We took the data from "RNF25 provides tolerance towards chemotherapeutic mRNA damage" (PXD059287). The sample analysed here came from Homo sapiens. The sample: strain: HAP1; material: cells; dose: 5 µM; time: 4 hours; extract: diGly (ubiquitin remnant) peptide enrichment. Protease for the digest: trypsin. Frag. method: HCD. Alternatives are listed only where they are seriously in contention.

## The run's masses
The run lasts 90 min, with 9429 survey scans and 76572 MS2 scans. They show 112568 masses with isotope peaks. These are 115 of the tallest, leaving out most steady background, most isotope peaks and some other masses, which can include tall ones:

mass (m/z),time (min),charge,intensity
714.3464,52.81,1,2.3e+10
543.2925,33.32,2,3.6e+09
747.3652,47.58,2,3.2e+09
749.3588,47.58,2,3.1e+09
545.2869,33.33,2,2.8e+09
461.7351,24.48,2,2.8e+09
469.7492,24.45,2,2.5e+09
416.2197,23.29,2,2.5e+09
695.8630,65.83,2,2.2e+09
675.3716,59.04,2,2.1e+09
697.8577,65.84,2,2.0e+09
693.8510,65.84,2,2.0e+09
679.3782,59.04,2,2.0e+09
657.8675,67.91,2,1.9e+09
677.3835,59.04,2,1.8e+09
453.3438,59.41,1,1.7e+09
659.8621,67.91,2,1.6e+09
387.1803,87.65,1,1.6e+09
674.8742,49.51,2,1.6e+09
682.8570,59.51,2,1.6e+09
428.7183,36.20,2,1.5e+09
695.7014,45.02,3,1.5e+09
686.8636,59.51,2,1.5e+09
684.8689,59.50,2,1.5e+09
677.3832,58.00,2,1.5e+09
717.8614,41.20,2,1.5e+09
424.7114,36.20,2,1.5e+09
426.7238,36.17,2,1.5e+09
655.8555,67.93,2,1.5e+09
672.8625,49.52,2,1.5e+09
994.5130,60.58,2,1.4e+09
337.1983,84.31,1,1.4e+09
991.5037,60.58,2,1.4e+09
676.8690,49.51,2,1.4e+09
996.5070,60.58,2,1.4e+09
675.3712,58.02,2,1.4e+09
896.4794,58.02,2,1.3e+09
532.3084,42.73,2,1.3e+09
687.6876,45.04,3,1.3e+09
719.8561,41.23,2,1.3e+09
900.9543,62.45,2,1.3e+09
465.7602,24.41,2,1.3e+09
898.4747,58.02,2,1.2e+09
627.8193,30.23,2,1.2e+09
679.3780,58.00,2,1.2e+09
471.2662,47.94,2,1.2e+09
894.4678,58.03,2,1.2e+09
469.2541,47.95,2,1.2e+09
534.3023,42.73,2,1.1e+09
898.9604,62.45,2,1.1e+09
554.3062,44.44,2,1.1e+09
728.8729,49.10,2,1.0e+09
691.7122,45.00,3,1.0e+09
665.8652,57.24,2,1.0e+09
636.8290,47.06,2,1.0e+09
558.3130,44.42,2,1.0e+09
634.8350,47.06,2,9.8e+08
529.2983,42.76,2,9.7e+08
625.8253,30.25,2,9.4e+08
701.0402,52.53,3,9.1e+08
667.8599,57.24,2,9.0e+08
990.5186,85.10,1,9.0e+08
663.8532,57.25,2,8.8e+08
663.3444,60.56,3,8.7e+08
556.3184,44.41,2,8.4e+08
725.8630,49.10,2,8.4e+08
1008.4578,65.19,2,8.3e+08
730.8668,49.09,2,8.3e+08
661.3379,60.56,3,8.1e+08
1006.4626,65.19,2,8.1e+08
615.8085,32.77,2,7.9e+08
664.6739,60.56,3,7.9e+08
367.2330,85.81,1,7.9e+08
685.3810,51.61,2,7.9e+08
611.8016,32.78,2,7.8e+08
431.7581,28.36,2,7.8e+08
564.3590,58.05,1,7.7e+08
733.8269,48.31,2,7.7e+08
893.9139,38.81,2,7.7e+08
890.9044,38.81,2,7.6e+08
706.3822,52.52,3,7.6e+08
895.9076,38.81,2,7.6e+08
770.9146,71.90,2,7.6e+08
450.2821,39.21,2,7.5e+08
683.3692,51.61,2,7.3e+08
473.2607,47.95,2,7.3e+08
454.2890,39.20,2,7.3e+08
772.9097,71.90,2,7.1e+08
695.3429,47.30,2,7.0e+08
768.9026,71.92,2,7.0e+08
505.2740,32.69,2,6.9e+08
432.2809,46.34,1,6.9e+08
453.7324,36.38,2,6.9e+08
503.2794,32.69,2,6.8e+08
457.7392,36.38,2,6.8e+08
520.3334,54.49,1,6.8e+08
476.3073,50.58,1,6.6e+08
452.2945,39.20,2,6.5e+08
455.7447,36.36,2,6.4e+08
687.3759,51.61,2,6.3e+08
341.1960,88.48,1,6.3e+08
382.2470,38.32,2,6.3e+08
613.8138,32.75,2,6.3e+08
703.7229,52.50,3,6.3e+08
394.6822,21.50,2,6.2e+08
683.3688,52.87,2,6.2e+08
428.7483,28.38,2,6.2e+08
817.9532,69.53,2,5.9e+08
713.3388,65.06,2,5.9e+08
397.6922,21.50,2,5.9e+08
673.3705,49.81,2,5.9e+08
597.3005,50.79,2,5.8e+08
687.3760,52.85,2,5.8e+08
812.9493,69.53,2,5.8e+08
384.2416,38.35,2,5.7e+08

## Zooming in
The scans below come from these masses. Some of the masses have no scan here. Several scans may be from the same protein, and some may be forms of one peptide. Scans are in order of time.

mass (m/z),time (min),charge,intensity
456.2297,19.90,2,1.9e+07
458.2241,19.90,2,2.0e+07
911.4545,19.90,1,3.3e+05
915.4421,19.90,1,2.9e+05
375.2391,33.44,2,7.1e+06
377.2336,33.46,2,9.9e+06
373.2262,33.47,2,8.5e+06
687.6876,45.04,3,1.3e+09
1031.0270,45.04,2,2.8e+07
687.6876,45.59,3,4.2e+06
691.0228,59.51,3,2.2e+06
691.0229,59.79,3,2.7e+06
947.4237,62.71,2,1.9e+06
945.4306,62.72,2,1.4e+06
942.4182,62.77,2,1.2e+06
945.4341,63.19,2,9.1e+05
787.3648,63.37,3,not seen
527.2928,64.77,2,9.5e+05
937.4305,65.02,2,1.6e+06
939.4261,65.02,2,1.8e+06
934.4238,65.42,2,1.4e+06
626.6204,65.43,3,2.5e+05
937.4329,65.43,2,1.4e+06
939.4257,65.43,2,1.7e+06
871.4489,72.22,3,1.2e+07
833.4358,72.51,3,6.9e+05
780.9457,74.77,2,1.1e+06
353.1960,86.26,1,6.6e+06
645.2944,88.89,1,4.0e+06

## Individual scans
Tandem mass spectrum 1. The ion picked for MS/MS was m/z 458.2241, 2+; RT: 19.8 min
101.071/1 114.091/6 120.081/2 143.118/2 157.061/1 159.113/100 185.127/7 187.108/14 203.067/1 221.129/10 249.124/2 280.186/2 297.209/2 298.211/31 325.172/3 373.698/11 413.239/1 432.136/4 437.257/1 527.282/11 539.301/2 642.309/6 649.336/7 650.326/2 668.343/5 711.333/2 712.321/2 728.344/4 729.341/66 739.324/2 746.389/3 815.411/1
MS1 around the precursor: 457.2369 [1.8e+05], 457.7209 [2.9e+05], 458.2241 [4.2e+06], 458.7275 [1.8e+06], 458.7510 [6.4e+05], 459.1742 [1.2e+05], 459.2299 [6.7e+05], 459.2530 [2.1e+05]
Proposed peptide: SVSDNDIR[Label:13C(6)15N(4)]
Confidence: confident
What each peak is:
159.113	a2
729.341	y6
298.211	y2
187.108	b2
527.282	y4
185.127	y1
642.309	y5
432.136	SDND internal
711.333	y6-H2O
712.321	y6-NH3
203.067	SD internal
413.239	y3

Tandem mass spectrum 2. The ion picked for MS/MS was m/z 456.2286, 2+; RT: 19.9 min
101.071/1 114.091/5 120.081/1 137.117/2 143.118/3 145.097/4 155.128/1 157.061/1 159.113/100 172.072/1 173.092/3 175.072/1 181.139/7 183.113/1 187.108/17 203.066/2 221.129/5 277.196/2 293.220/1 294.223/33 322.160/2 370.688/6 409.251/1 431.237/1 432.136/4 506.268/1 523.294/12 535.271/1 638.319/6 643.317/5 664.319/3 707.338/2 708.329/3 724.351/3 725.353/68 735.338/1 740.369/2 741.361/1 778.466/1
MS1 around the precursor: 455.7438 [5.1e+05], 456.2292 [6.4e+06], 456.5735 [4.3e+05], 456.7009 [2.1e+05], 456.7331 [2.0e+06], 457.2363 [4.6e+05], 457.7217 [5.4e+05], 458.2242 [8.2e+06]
Compared with scan 1, the neutral mass is about 3.99 Da lighter. Shared peaks include that scan's b2. Shifted by that mass: scan 1's y1 to 181.139, y2 to 294.223, y3 to 409.251, y4 to 523.294, y5 to 638.319.
Proposed peptide: SVSDNDIR[Label:13C(6)]
Confidence: confident
What each peak is:
159.113	a2
725.353	y6
294.223	y2
187.108	b2
523.294	y4
181.139	y1
638.319	y5
432.136	SDND internal
708.329	y6-NH3
203.066	SD internal
707.338	y6-H2O
277.196	y2-NH3
506.268	y4-NH3
409.251	y3
175.072	SD-CO internal

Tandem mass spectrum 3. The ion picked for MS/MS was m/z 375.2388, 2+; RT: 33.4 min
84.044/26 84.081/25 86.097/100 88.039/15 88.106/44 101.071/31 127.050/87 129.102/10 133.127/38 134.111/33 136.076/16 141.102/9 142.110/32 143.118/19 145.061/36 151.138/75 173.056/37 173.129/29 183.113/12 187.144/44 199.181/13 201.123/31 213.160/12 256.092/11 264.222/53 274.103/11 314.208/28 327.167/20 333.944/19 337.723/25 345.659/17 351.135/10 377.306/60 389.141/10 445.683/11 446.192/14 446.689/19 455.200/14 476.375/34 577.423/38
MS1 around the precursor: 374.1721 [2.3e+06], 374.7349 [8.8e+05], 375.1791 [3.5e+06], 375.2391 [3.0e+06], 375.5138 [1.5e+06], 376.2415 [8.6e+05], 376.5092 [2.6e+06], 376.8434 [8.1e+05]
Proposed peptide: GDTVLLK[Label:2H(4)]
Confidence: confident
What each peak is:
86.097	immonium L/I
151.138	y1
377.306	y3
264.222	y2
577.423	y5
133.127	y1-H2O
173.056	b2
145.061	a2
476.375	y4
134.111	y1-NH3
201.123	TV internal
173.129	TV-CO internal
314.208	TVL internal
337.723	y6-H2O^2+
88.039	immonium D
213.160	VL internal
183.113	TV-H2O internal
256.092	b3-H2O
274.103	b3

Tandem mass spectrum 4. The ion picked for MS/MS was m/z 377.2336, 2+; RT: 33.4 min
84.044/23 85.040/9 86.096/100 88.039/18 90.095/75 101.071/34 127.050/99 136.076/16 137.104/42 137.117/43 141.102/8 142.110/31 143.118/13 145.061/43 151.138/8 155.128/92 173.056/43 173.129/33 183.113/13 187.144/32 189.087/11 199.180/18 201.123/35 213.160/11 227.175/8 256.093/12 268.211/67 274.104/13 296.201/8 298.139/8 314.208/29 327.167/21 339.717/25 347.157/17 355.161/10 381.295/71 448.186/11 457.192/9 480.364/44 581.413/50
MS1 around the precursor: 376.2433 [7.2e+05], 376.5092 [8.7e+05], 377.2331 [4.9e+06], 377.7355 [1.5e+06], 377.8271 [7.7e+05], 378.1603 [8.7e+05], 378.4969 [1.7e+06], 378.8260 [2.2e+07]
Against scan 3, the neutral mass is about 3.99 Da heavier. Recurring here: that scan's b2 and b3. Shifted by that mass: scan 3's y1 to 155.128, y2 to 268.211, y3 to 381.295, y4 to 480.364, y5 to 581.413.
Proposed peptide: GDTVLLK[Label:13C(6)15N(2)]
Confidence: confident
What each peak is:
86.096	immonium L/I
155.128	y1
381.295	y3
268.211	y2
581.413	y5
480.364	y4
137.117	y1-H2O
173.056	b2
145.061	a2
201.123	TV internal
173.129	TV-CO internal
314.208	TVL internal
339.717	y6-H2O^2+
88.039	immonium D
199.180	LL-CO internal
183.113	TV-H2O internal
274.104	b3
256.093	b3-H2O
213.160	VL internal
355.161	b4-H2O
227.175	LL internal

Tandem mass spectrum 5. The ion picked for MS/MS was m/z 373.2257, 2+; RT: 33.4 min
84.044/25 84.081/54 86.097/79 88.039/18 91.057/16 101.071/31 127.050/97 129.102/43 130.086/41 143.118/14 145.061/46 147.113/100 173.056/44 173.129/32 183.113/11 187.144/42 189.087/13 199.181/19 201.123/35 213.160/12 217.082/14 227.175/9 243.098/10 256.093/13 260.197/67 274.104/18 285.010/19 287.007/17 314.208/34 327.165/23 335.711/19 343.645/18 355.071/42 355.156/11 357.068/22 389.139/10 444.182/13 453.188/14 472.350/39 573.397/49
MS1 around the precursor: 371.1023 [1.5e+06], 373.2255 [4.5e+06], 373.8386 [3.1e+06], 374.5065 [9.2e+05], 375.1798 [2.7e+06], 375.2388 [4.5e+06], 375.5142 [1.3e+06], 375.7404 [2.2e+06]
Relative to scan 3, the neutral mass is about 4.03 Da lighter. Recurring here: that scan's b2 and b3. Moved by the same mass: scan 3's y1 to 147.113, y2 to 260.197, y4 to 472.350, y5 to 573.397.
Proposed peptide: GDTVLLK
Confidence: probable
What each peak is:
147.113	y1
86.097	immonium L/I
260.197	y2
84.081	immonium K-NH3
573.397	y5
145.061	a2
173.056	b2
129.102	y1-H2O
130.086	y1-NH3
472.350	y4
201.123	TV internal
314.208	TVL internal
173.129	TV-CO internal
335.711	y6-H2O^2+
199.181	LL-CO internal
88.039	immonium D
274.104	b3
217.082	DT internal
189.087	DT-CO internal
256.093	b3-H2O
213.160	VL internal
183.113	TV-H2O internal
227.175	LL internal

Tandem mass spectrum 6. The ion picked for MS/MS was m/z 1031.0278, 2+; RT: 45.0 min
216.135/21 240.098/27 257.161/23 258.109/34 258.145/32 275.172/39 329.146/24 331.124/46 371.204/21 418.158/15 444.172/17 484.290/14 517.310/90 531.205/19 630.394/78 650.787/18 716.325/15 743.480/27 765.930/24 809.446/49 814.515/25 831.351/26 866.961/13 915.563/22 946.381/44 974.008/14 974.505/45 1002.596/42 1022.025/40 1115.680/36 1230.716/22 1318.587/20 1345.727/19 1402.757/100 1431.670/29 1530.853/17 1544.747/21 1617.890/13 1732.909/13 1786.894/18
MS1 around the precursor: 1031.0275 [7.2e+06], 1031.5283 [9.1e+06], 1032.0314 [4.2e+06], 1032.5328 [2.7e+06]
Proposed peptide: [Acetyl]-ASGADSKGDDLSTAILK[GG]QK
Confidence: confident
What each peak is:
1402.757	y12
517.310	y3
630.394	y4
809.446	y14^2+
331.124	SGAD internal
974.505	y18^2+
946.381	b10
1002.596	y8
1022.025	p-H2O^2+
275.172	y2
1115.680	y9
258.109	b3
258.145	y2-NH3
1431.670	b15
743.480	y5
240.098	b3-H2O
831.351	b9
814.515	y6
329.146	b4
765.930	y13^2+
257.161	y2-H2O
1230.716	y10
915.563	y7
1544.747	b16
371.204	K[GG]Q internal
216.135	SK internal
1318.587	b14
1345.727	y11
531.205	b6
1786.894	b17
650.787	b14-H2O^2+
1530.853	y13
444.172	b5
716.325	b8
484.290	LK[GG]Q internal
866.961	y15^2+
1732.909	y15
1617.890	y14

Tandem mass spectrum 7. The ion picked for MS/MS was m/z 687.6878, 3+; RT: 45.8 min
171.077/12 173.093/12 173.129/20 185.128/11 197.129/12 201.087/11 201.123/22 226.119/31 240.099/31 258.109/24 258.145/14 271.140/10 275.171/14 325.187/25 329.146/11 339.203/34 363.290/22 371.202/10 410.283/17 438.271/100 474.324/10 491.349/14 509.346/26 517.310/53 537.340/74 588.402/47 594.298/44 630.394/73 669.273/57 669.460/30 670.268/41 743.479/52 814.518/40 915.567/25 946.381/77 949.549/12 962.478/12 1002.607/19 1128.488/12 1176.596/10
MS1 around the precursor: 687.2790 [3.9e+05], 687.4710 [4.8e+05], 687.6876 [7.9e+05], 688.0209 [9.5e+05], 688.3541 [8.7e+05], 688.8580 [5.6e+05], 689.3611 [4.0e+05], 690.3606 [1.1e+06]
Same neutral mass as scan 6, in a different charge state. Recurring here: that scan's b4, b10, y2, y3, y4, y5, y6 and y7.
Proposed peptide: [Acetyl]-ASGADSKGDDLSTAILK[GG]QK
Confidence: confident
What each peak is:
946.381	b10
630.394	y4
517.310	y3
743.479	y5
814.518	y6
240.099	b3-H2O
915.567	y7
258.109	b3
258.145	y2-NH3
275.171	y2
173.093	a2
1128.488	b12-H2O
201.087	b2
329.146	b4

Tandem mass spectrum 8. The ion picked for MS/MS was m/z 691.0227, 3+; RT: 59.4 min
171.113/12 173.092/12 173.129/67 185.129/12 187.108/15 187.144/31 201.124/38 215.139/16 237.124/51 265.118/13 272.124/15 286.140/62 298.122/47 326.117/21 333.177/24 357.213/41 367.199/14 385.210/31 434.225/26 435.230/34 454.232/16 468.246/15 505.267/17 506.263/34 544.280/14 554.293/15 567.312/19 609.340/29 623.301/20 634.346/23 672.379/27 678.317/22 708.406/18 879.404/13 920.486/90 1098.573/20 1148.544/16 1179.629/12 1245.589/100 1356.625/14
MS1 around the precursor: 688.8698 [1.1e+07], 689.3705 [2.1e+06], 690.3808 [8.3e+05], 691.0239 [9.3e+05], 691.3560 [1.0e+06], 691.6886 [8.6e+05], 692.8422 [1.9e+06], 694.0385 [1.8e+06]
Proposed peptide: LGDVISIQPC[+125.0477]PDVK[+114.0429]YGK
Confidence: probable
What each peak is:
1245.589	y9
920.486	y7
173.129	IS-CO internal
286.140	b3
298.122	PC[+125.0477]-CO internal
357.213	a4
201.124	IS internal
385.210	b4
609.340	y4
326.117	PC[+125.0477] internal
623.301	y9^2+
567.312	b6-H2O
708.406	y5
1148.544	y8
554.293	PDVK[+114.0429] internal
187.108	y2-NH3
272.124	GDV internal
367.199	y3
1356.625	y10-NH3
879.404	PC[+125.0477]PDVK[+114.0429] internal
171.113	b2

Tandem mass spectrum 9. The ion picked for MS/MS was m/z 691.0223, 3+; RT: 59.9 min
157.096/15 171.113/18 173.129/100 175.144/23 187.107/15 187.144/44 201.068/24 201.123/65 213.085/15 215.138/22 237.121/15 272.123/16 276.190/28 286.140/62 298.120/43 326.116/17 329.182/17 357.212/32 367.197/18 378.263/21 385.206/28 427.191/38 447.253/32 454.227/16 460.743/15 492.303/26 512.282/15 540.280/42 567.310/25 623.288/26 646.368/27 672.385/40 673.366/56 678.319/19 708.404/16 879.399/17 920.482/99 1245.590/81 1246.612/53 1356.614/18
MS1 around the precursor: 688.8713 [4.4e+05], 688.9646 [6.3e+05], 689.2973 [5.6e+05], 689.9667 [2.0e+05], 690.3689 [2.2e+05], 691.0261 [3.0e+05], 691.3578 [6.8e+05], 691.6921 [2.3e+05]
The same precursor as scan 8 and at about the same time. Shared peaks include that scan's b2, b3, b4, y3, y5, y7 and y9.
Proposed peptide: LGDVISIQPC[+125.0477]PDVK[+114.0429]YGK
Confidence: likely
Other candidates: LGDVISIQPC[+125.0477]PDVKYGK[+114.0429] (unlikely)
The site of the modification is ambiguous.
What each peak is for the leading candidate:
920.482	y7
1245.590	y9
286.140	b3
357.212	a4
385.206	b4
567.310	b6-H2O
678.319	y10-H2O^2+
171.113	b2
1356.614	y10-NH3
367.197	y3
879.399	PC[+125.0477]PDVK[+114.0429] internal
329.182	SIQ internal
708.404	y5
272.123	GDV internal
460.743	y7^2+
187.107	y2-NH3

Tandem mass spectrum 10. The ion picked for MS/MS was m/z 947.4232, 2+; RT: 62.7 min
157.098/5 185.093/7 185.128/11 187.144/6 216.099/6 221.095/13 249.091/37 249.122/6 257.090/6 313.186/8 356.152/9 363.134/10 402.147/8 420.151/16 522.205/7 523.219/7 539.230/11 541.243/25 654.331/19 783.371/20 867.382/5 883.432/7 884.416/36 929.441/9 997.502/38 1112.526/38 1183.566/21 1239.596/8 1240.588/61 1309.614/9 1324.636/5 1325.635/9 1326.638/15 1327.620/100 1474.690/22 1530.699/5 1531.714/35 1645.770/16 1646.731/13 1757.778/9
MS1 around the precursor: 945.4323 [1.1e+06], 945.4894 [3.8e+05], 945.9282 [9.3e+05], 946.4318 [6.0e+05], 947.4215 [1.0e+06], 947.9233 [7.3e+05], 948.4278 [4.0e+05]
Proposed peptide: M[+15.9949]TNGFSGADLTEIC[+125.0477]QR[+10.0083]
Confidence: probable
What each peak is:
1327.620	y11
1240.588	y10
1112.526	y8
997.502	y7
249.091	b2
884.416	y6
1531.714	y13
541.243	y3
1474.690	y12
1183.566	y9
783.371	y5
654.331	y4
420.151	b4
221.095	a2
185.128	y1
363.134	b3
1309.614	y11-H2O
402.147	b4-H2O
313.186	y2
185.093	b2-CH4SO
216.099	TN internal

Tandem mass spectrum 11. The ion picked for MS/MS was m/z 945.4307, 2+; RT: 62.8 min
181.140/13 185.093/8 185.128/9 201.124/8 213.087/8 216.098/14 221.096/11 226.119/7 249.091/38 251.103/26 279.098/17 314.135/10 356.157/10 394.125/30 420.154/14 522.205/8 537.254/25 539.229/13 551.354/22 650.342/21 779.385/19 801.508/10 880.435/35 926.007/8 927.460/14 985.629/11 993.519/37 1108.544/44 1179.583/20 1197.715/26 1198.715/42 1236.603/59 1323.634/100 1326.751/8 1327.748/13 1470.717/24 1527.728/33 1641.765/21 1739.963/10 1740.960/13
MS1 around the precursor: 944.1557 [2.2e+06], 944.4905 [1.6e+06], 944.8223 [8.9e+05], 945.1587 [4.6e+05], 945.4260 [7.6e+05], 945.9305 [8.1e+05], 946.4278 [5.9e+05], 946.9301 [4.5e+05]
Compared with scan 10, this peptide measures about 3.98 Da lighter. Recurring here: that scan's b2 and b4. Shifted by that mass: that scan's y1 to 181.140, y3 to 537.254, y4 to 650.342, y5 to 779.385, y6 to 880.435.
Proposed peptide: M[+15.9949]TNGFSGADLTEIC[+125.0477]QR[+6.0201]
Confidence: probable
What each peak is:
1323.634	y11
1236.603	y10
1108.544	y8
249.091	b2
993.519	y7
880.435	y6
1527.728	y13
537.254	y3
1470.717	y12
650.342	y4
1641.765	y14
1179.583	y9
779.385	y5
420.154	b4
216.098	TN internal
181.140	y1
221.096	a2
356.157	b4-CH4SO
185.093	b2-CH4SO

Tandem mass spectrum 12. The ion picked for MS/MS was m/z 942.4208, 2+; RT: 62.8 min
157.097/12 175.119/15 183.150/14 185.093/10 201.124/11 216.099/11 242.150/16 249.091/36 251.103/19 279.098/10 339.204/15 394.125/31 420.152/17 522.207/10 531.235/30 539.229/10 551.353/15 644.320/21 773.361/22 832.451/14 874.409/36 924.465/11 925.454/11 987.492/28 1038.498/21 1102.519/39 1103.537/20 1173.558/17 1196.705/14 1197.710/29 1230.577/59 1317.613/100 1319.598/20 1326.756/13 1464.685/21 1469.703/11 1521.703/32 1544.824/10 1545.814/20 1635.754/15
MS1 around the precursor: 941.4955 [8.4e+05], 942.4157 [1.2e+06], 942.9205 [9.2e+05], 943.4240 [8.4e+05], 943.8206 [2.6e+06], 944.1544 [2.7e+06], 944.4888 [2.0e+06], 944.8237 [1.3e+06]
Relative to scan 11, the neutral mass is about 6.02 Da lighter. Shared peaks include that scan's b2 and b4. Moved by the same mass: that scan's y1 to 175.119, y3 to 531.235, y4 to 644.320, y5 to 773.361, y6 to 874.409.
Proposed peptide: M[+15.9949]TNGFSGADLTEIC[+125.0477]QR
Confidence: probable
What each peak is:
1317.613	y11
1230.577	y10
1102.519	y8
249.091	b2
874.409	y6
1521.703	y13
531.235	y3
987.492	y7
773.361	y5
644.320	y4
1464.685	y12
420.152	b4
1173.558	y9
1635.754	y14
175.119	y1
216.099	TN internal
185.093	b2-CH4SO

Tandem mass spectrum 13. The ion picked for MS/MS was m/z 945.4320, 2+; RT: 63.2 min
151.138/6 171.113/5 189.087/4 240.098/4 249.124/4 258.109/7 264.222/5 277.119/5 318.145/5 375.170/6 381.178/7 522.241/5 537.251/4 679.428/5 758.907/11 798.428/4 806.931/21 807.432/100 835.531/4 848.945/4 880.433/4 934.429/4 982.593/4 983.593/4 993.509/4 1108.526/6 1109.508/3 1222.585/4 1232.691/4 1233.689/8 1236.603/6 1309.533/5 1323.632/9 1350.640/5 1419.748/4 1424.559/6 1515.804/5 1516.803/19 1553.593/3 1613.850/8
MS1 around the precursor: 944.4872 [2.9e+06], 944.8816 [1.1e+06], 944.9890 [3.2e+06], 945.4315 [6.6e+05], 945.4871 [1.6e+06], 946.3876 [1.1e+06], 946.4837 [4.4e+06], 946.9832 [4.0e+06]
The same precursor as scan 11 and at about the same time. Shared peaks include that scan's y3, y6, y7, y8, y10 and y11.
Proposed peptide: M[+15.9949]TNGFSGADLTEIC[+125.0477]QR[+6.0201]
Confidence: probable
What each peak is:
1323.632	y11
1236.603	y10
1108.526	y8
537.251	y3
880.433	y6
993.509	y7

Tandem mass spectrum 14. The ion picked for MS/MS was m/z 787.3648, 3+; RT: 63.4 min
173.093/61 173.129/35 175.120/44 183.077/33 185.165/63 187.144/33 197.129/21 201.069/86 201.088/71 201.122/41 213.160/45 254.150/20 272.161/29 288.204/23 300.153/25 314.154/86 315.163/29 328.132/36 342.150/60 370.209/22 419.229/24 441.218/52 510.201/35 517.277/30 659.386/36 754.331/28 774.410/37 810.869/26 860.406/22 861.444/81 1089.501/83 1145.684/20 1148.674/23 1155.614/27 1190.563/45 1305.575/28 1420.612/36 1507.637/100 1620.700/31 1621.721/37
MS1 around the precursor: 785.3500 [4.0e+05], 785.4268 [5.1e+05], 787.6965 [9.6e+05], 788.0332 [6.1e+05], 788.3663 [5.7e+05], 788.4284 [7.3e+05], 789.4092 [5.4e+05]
Proposed peptide: EAVC[+125.0477]IVLSDDTC[+125.0477]SDEK[+114.0429]IR
Confidence: probable
What each peak is:
1507.637	y11
314.154	C[+125.0477]I-CO internal
1089.501	y7
861.444	y6
201.088	b2
185.165	IV-CO internal
173.093	a2
342.150	C[+125.0477]I internal
441.218	VC[+125.0477]I internal
1190.563	y8
213.160	IV internal
175.120	y1
201.122	LS internal
774.410	y5
659.386	y4
328.132	VC[+125.0477] internal
1420.612	y10
173.129	LS-CO internal
510.201	b4-H2O
183.077	b2-H2O
1620.700	y12
272.161	a3
754.331	y11^2+
1305.575	y9
810.869	y12^2+
300.153	b3
288.204	y2
860.406	y13^2+

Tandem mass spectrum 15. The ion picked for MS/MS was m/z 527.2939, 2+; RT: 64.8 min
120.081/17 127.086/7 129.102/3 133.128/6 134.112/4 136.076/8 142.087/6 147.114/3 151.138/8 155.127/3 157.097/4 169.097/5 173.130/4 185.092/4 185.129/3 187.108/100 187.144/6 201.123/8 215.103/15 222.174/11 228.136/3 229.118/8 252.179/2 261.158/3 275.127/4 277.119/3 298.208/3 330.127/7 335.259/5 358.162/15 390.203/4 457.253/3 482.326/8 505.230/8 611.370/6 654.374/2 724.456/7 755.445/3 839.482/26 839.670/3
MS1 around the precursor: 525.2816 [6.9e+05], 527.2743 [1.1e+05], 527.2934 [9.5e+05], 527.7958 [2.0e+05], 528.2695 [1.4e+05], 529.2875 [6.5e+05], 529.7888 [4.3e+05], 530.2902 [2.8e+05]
Proposed peptide: DVDLEFLAK[Label:2H(4)]
Confidence: confident
What each peak is:
187.108	a2
839.482	y7
120.081	immonium F
358.162	DLE internal
215.103	b2
222.174	y2
151.138	y1
229.118	DL internal
505.230	DLEF internal
201.123	DL-CO internal
482.326	y4
724.456	y6
330.127	b3
611.370	y5
133.128	y1-H2O
335.259	y3
390.203	LEF internal
134.112	y1-NH3
261.158	FL internal
277.119	EF internal
185.129	LA internal

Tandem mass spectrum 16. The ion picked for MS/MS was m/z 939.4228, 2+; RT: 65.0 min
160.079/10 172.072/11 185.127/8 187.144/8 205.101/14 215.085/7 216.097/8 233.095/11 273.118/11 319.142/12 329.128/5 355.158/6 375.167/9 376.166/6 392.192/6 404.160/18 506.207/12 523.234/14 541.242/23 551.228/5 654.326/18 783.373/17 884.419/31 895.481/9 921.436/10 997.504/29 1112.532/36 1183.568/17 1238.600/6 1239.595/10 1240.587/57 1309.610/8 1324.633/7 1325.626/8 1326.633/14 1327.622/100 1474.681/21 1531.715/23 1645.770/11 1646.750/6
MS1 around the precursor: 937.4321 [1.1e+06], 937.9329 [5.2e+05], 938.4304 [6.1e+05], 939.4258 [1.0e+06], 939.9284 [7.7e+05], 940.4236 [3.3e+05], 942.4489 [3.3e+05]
Against scan 10, the neutral mass is about 16.00 Da lighter. Recurring here: scan 10's y6, y7, y8, y9, y10, y11, y12 and y13. Moved by the same mass: scan 10's b2 to 233.095, b4 to 404.160.
Proposed peptide: MTNGFSGADLTEIC[+125.0477]QR[+10.0083]
Confidence: probable
What each peak is:
1327.622	y11
1240.587	y10
1112.532	y8
884.419	y6
997.504	y7
541.242	y3
1531.715	y13
1474.681	y12
404.160	b4
654.326	y4
1183.568	y9
783.373	y5
523.234	y3-H2O
205.101	a2
319.142	a3
233.095	b2
172.072	NG internal
273.118	TNG internal
1645.770	y14
216.097	TN internal
185.127	y1
1309.610	y11-H2O
215.085	b2-H2O
376.166	a4
329.128	b3-H2O
551.228	b5

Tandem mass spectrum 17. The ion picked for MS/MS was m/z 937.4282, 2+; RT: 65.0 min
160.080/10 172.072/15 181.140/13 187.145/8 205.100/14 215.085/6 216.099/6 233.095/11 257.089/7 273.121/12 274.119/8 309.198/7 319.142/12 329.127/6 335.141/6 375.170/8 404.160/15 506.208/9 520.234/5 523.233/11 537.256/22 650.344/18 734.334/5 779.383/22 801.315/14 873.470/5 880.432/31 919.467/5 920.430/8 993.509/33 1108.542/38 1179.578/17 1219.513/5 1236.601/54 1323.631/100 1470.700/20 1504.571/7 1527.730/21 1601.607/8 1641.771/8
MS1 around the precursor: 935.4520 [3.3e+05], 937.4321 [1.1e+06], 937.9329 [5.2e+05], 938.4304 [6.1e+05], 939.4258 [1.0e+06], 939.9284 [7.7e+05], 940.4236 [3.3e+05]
Compared with scan 11, this peptide measures about 16.01 Da lighter. Recurring here: that scan's y7, y8, y9, y10, y11, y12, y13 and y14. Shifted by that mass: scan 11's b4 to 404.160.
Proposed peptide: MTNGFSGADLTEIC[+125.0477]QR[+6.0201]
Confidence: probable
What each peak is:
1323.631	y11
1236.601	y10
1108.542	y8
993.509	y7
880.432	y6
779.383	y5
537.256	y3
1527.730	y13
1470.700	y12
650.344	y4
1179.578	y9
404.160	b4
172.072	NG internal
205.100	a2
181.140	y1
319.142	a3
273.121	TNG internal
233.095	b2
1641.771	y14
309.198	y2
215.085	b2-H2O
216.099	TN internal
329.127	b3-H2O
520.234	y3-NH3

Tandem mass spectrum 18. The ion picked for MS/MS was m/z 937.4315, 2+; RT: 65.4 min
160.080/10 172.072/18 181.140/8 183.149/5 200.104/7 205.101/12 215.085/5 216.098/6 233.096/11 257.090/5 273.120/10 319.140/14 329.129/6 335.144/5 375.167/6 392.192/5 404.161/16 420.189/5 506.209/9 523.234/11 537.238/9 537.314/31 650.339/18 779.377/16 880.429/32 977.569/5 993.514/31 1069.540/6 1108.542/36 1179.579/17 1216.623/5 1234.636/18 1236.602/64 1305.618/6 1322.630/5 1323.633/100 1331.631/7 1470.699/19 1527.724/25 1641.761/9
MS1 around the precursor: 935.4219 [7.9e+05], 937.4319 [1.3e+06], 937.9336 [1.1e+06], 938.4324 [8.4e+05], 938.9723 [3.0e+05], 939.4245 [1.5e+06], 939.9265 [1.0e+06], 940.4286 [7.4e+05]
Same precursor as scan 17 and at about the same time. Shared peaks include scan 17's y7, y8, y9, y10, y11, y12, y13 and y14.
Proposed peptide: MTNGFSGADLTEIC[+125.0477]QR[+6.0201]
Confidence: probable
What each peak is:
1323.633	y11
1236.602	y10
1108.542	y8
880.429	y6
993.514	y7
1527.724	y13
1470.699	y12
172.072	NG internal
650.339	y4
1179.579	y9
779.377	y5
404.161	b4
319.140	NGF internal
205.101	a2
233.096	b2
273.120	TNG internal
1641.761	y14
181.140	y1
216.098	TN internal
329.129	b3-H2O
1305.618	y11-H2O
420.189	TNGF internal
215.085	b2-H2O

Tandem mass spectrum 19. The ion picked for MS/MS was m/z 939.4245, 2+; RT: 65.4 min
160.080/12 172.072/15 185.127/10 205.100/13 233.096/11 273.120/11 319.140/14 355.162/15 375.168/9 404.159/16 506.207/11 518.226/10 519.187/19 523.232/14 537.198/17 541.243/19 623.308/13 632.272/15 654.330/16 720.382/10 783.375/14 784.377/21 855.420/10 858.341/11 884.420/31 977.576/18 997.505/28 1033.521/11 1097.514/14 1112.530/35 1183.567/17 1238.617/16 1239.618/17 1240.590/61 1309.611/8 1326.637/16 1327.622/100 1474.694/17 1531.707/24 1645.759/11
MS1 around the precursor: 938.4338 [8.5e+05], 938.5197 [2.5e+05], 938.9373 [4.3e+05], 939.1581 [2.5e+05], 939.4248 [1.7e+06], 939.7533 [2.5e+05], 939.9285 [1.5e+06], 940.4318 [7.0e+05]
Same precursor as scan 16 and at about the same time. The peaks in common include scan 16's y7, y8, y9, y10, y11, y12, y13 and y14.
Proposed peptide: MTNGFSGADLTEIC[+125.0477]QR[+10.0083]
Confidence: probable
What each peak is:
1327.622	y11
1240.590	y10
1112.530	y8
884.420	y6
997.505	y7
1531.707	y13
541.243	y3
1474.694	y12
1183.567	y9
404.159	b4
654.330	y4
172.072	NG internal
783.375	y5
523.232	y3-H2O
319.140	a3
205.100	a2
233.096	b2
273.120	TNG internal
1645.759	y14
185.127	y1
1309.611	y11-H2O

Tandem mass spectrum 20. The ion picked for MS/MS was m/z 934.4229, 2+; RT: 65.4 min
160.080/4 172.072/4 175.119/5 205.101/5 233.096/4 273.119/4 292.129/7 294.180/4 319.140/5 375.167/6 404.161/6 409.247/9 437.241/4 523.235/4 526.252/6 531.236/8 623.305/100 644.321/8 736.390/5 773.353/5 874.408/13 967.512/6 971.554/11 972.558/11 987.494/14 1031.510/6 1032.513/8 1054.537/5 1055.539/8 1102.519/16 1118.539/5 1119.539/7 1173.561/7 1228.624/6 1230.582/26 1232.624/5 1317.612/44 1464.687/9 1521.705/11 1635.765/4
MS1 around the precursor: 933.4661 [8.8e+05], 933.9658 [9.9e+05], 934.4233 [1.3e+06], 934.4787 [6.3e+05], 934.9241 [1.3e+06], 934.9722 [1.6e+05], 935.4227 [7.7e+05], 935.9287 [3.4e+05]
Compared with scan 17, the neutral mass is about 6.01 Da lighter. Shared peaks include that scan's b2 and b4. Shifted by that mass: scan 17's y3 to 531.236, y4 to 644.321, y6 to 874.408, y7 to 987.494, y8 to 1102.519.
Proposed peptide: MTNGFSGADLTEIC[+125.0477]QR
Confidence: probable
What each peak is:
1317.612	y11
1230.582	y10
1102.519	y8
987.494	y7
874.408	y6
1521.705	y13
1464.687	y12
531.236	y3
644.321	y4
1173.561	y9
292.129	GFS internal
404.161	b4
175.119	y1
205.101	a2
319.140	NGF internal
172.072	NG internal
273.119	TNG internal
233.096	b2

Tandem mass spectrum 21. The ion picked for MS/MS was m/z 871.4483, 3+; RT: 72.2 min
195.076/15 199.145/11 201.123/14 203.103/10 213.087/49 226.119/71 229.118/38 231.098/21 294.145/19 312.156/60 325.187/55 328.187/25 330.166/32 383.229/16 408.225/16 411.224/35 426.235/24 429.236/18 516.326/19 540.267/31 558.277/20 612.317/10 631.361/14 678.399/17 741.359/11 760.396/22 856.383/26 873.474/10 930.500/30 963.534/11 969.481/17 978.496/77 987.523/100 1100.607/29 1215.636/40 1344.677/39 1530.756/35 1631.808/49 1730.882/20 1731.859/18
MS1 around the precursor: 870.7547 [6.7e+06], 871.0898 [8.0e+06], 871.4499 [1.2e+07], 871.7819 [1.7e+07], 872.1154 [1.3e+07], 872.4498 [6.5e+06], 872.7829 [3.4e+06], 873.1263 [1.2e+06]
Proposed peptide: ETVVEVPQVTWEDIGGLEDVK[GG]R
Confidence: confident
What each peak is:
987.523	y8
978.496	y16^2+
226.119	PQ internal
312.156	b3-H2O
325.187	VPQ internal
1631.808	y13
213.087	b2-H2O
1215.636	y10
1344.677	y11
229.118	VE internal
1530.756	y12
411.224	b4-H2O
330.166	b3
540.267	b5-H2O
930.500	y7
1100.607	y9
328.187	VVE internal
426.235	PQVT internal
760.396	y5
231.098	b2
558.277	b5
1730.882	y14
516.326	y3
429.236	b4
201.123	TV internal
741.359	PQVTWE internal
199.145	VV internal
873.474	y6
203.103	a2
612.317	PQVTW internal

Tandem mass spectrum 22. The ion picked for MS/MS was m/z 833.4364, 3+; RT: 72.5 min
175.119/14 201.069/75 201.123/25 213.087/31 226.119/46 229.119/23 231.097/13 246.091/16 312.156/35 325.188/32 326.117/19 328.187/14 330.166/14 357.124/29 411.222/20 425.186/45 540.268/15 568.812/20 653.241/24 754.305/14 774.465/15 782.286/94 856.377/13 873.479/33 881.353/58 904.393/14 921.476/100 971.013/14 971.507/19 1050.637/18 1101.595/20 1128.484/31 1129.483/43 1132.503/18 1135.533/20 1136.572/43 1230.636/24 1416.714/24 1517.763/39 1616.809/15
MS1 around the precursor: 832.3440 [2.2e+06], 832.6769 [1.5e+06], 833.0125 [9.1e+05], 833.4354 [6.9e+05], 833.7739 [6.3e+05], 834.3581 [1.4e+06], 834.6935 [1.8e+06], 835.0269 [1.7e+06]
Relative to scan 21, this peptide measures about 114.04 Da lighter. The peaks in common include that scan's b2 and b3. Shifted by that mass: that scan's y8 to 873.479, y10 to 1101.595, y11 to 1230.636, y12 to 1416.714, y13 to 1517.763.
Proposed peptide: ETVVEVPQVTWEDIGGLEDVKR
Confidence: confident
What each peak is:
921.476	y16^2+
1517.763	y13
312.156	b3-H2O
873.479	y8
325.188	VPQ internal
213.087	b2-H2O
1416.714	y12
1230.636	y11
1101.595	y10
411.222	b4-H2O
971.507	y17^2+ M+1
540.268	b5-H2O
330.166	b3
971.013	y17^2+
328.187	VVE internal
175.119	y1
231.097	b2

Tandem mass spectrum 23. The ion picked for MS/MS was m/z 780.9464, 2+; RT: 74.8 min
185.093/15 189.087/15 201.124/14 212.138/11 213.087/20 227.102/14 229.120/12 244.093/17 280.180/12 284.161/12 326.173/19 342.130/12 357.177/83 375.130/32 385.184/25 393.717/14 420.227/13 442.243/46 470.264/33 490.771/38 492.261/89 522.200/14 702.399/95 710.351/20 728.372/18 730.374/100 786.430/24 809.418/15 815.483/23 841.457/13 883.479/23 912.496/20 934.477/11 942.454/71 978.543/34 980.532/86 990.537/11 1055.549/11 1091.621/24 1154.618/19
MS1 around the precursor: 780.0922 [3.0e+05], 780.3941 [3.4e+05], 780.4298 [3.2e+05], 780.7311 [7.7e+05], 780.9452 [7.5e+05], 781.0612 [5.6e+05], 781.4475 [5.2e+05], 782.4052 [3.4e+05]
Proposed peptide: LDQLIYIPLPDEK[Label:2H(4)]
Confidence: confident
What each peak is:
702.399	y6
492.261	y4
357.177	b3
978.543	y8
470.264	b4
1091.621	y9
815.483	y7
326.173	LPD internal
201.124	a2
342.130	PDE internal
280.180	y2
229.120	b2

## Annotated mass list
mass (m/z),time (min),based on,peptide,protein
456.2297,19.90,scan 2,SVSDNDIR[Label:13C(6)],VCP
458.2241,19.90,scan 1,SVSDNDIR[Label:13C(6)15N(4)],VCP
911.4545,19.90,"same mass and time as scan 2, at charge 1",SVSDNDIR[Label:13C(6)],VCP
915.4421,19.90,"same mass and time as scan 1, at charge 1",SVSDNDIR[Label:13C(6)15N(4)],VCP
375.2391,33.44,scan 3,GDTVLLK[Label:2H(4)],VCP (or a close relative)
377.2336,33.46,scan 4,GDTVLLK[Label:13C(6)15N(2)],VCP (or a close relative)
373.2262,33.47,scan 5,GDTVLLK,VCP (or a close relative)
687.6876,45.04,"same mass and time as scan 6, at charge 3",[Acetyl]-ASGADSKGDDLSTAILK[GG]QK,VCP
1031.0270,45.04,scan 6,[Acetyl]-ASGADSKGDDLSTAILK[GG]QK,VCP
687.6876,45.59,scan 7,[Acetyl]-ASGADSKGDDLSTAILK[GG]QK,VCP
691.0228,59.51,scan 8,LGDVISIQPC[+125.0477]PDVK[+114.0429]YGK,VCP
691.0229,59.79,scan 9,LGDVISIQPC[+125.0477]PDVK[+114.0429]YGK (site uncertain),VCP
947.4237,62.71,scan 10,M[+15.9949]TNGFSGADLTEIC[+125.0477]QR[+10.0083],VCP
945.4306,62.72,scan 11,M[+15.9949]TNGFSGADLTEIC[+125.0477]QR[+6.0201],VCP
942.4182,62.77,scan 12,M[+15.9949]TNGFSGADLTEIC[+125.0477]QR,VCP
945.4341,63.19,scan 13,M[+15.9949]TNGFSGADLTEIC[+125.0477]QR[+6.0201],VCP
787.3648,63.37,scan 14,EAVC[+125.0477]IVLSDDTC[+125.0477]SDEK[+114.0429]IR,VCP
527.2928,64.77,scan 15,DVDLEFLAK[Label:2H(4)],VCP
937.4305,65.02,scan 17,MTNGFSGADLTEIC[+125.0477]QR[+6.0201],VCP
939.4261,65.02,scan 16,MTNGFSGADLTEIC[+125.0477]QR[+10.0083],VCP
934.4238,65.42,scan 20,MTNGFSGADLTEIC[+125.0477]QR,VCP
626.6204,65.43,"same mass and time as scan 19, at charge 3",MTNGFSGADLTEIC[+125.0477]QR[+10.0083],VCP
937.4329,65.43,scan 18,MTNGFSGADLTEIC[+125.0477]QR[+6.0201],VCP
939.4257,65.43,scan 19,MTNGFSGADLTEIC[+125.0477]QR[+10.0083],VCP
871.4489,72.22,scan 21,ETVVEVPQVTWEDIGGLEDVK[GG]R,VCP
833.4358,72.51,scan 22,ETVVEVPQVTWEDIGGLEDVKR,VCP
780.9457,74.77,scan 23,LDQLIYIPLPDEK[Label:2H(4)],VCP
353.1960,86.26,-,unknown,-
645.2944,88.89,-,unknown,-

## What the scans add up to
- Scans 1, 2, 3, 4, 5, 6, 7, 8, 9, 10, 11, 12, 13, 14, 15, 16, 17, 18, 19, 20, 21, 22 and 23: 9 peptides of Transitional endoplasmic reticulum ATPase (VCP, P55072). These scans cover residues 2-20, 54-60, 66-83, 96-112, 466-487, 639-651, 669-693 and 746-753 of its 806 residues. 1 of the peptides could also come from a close relative.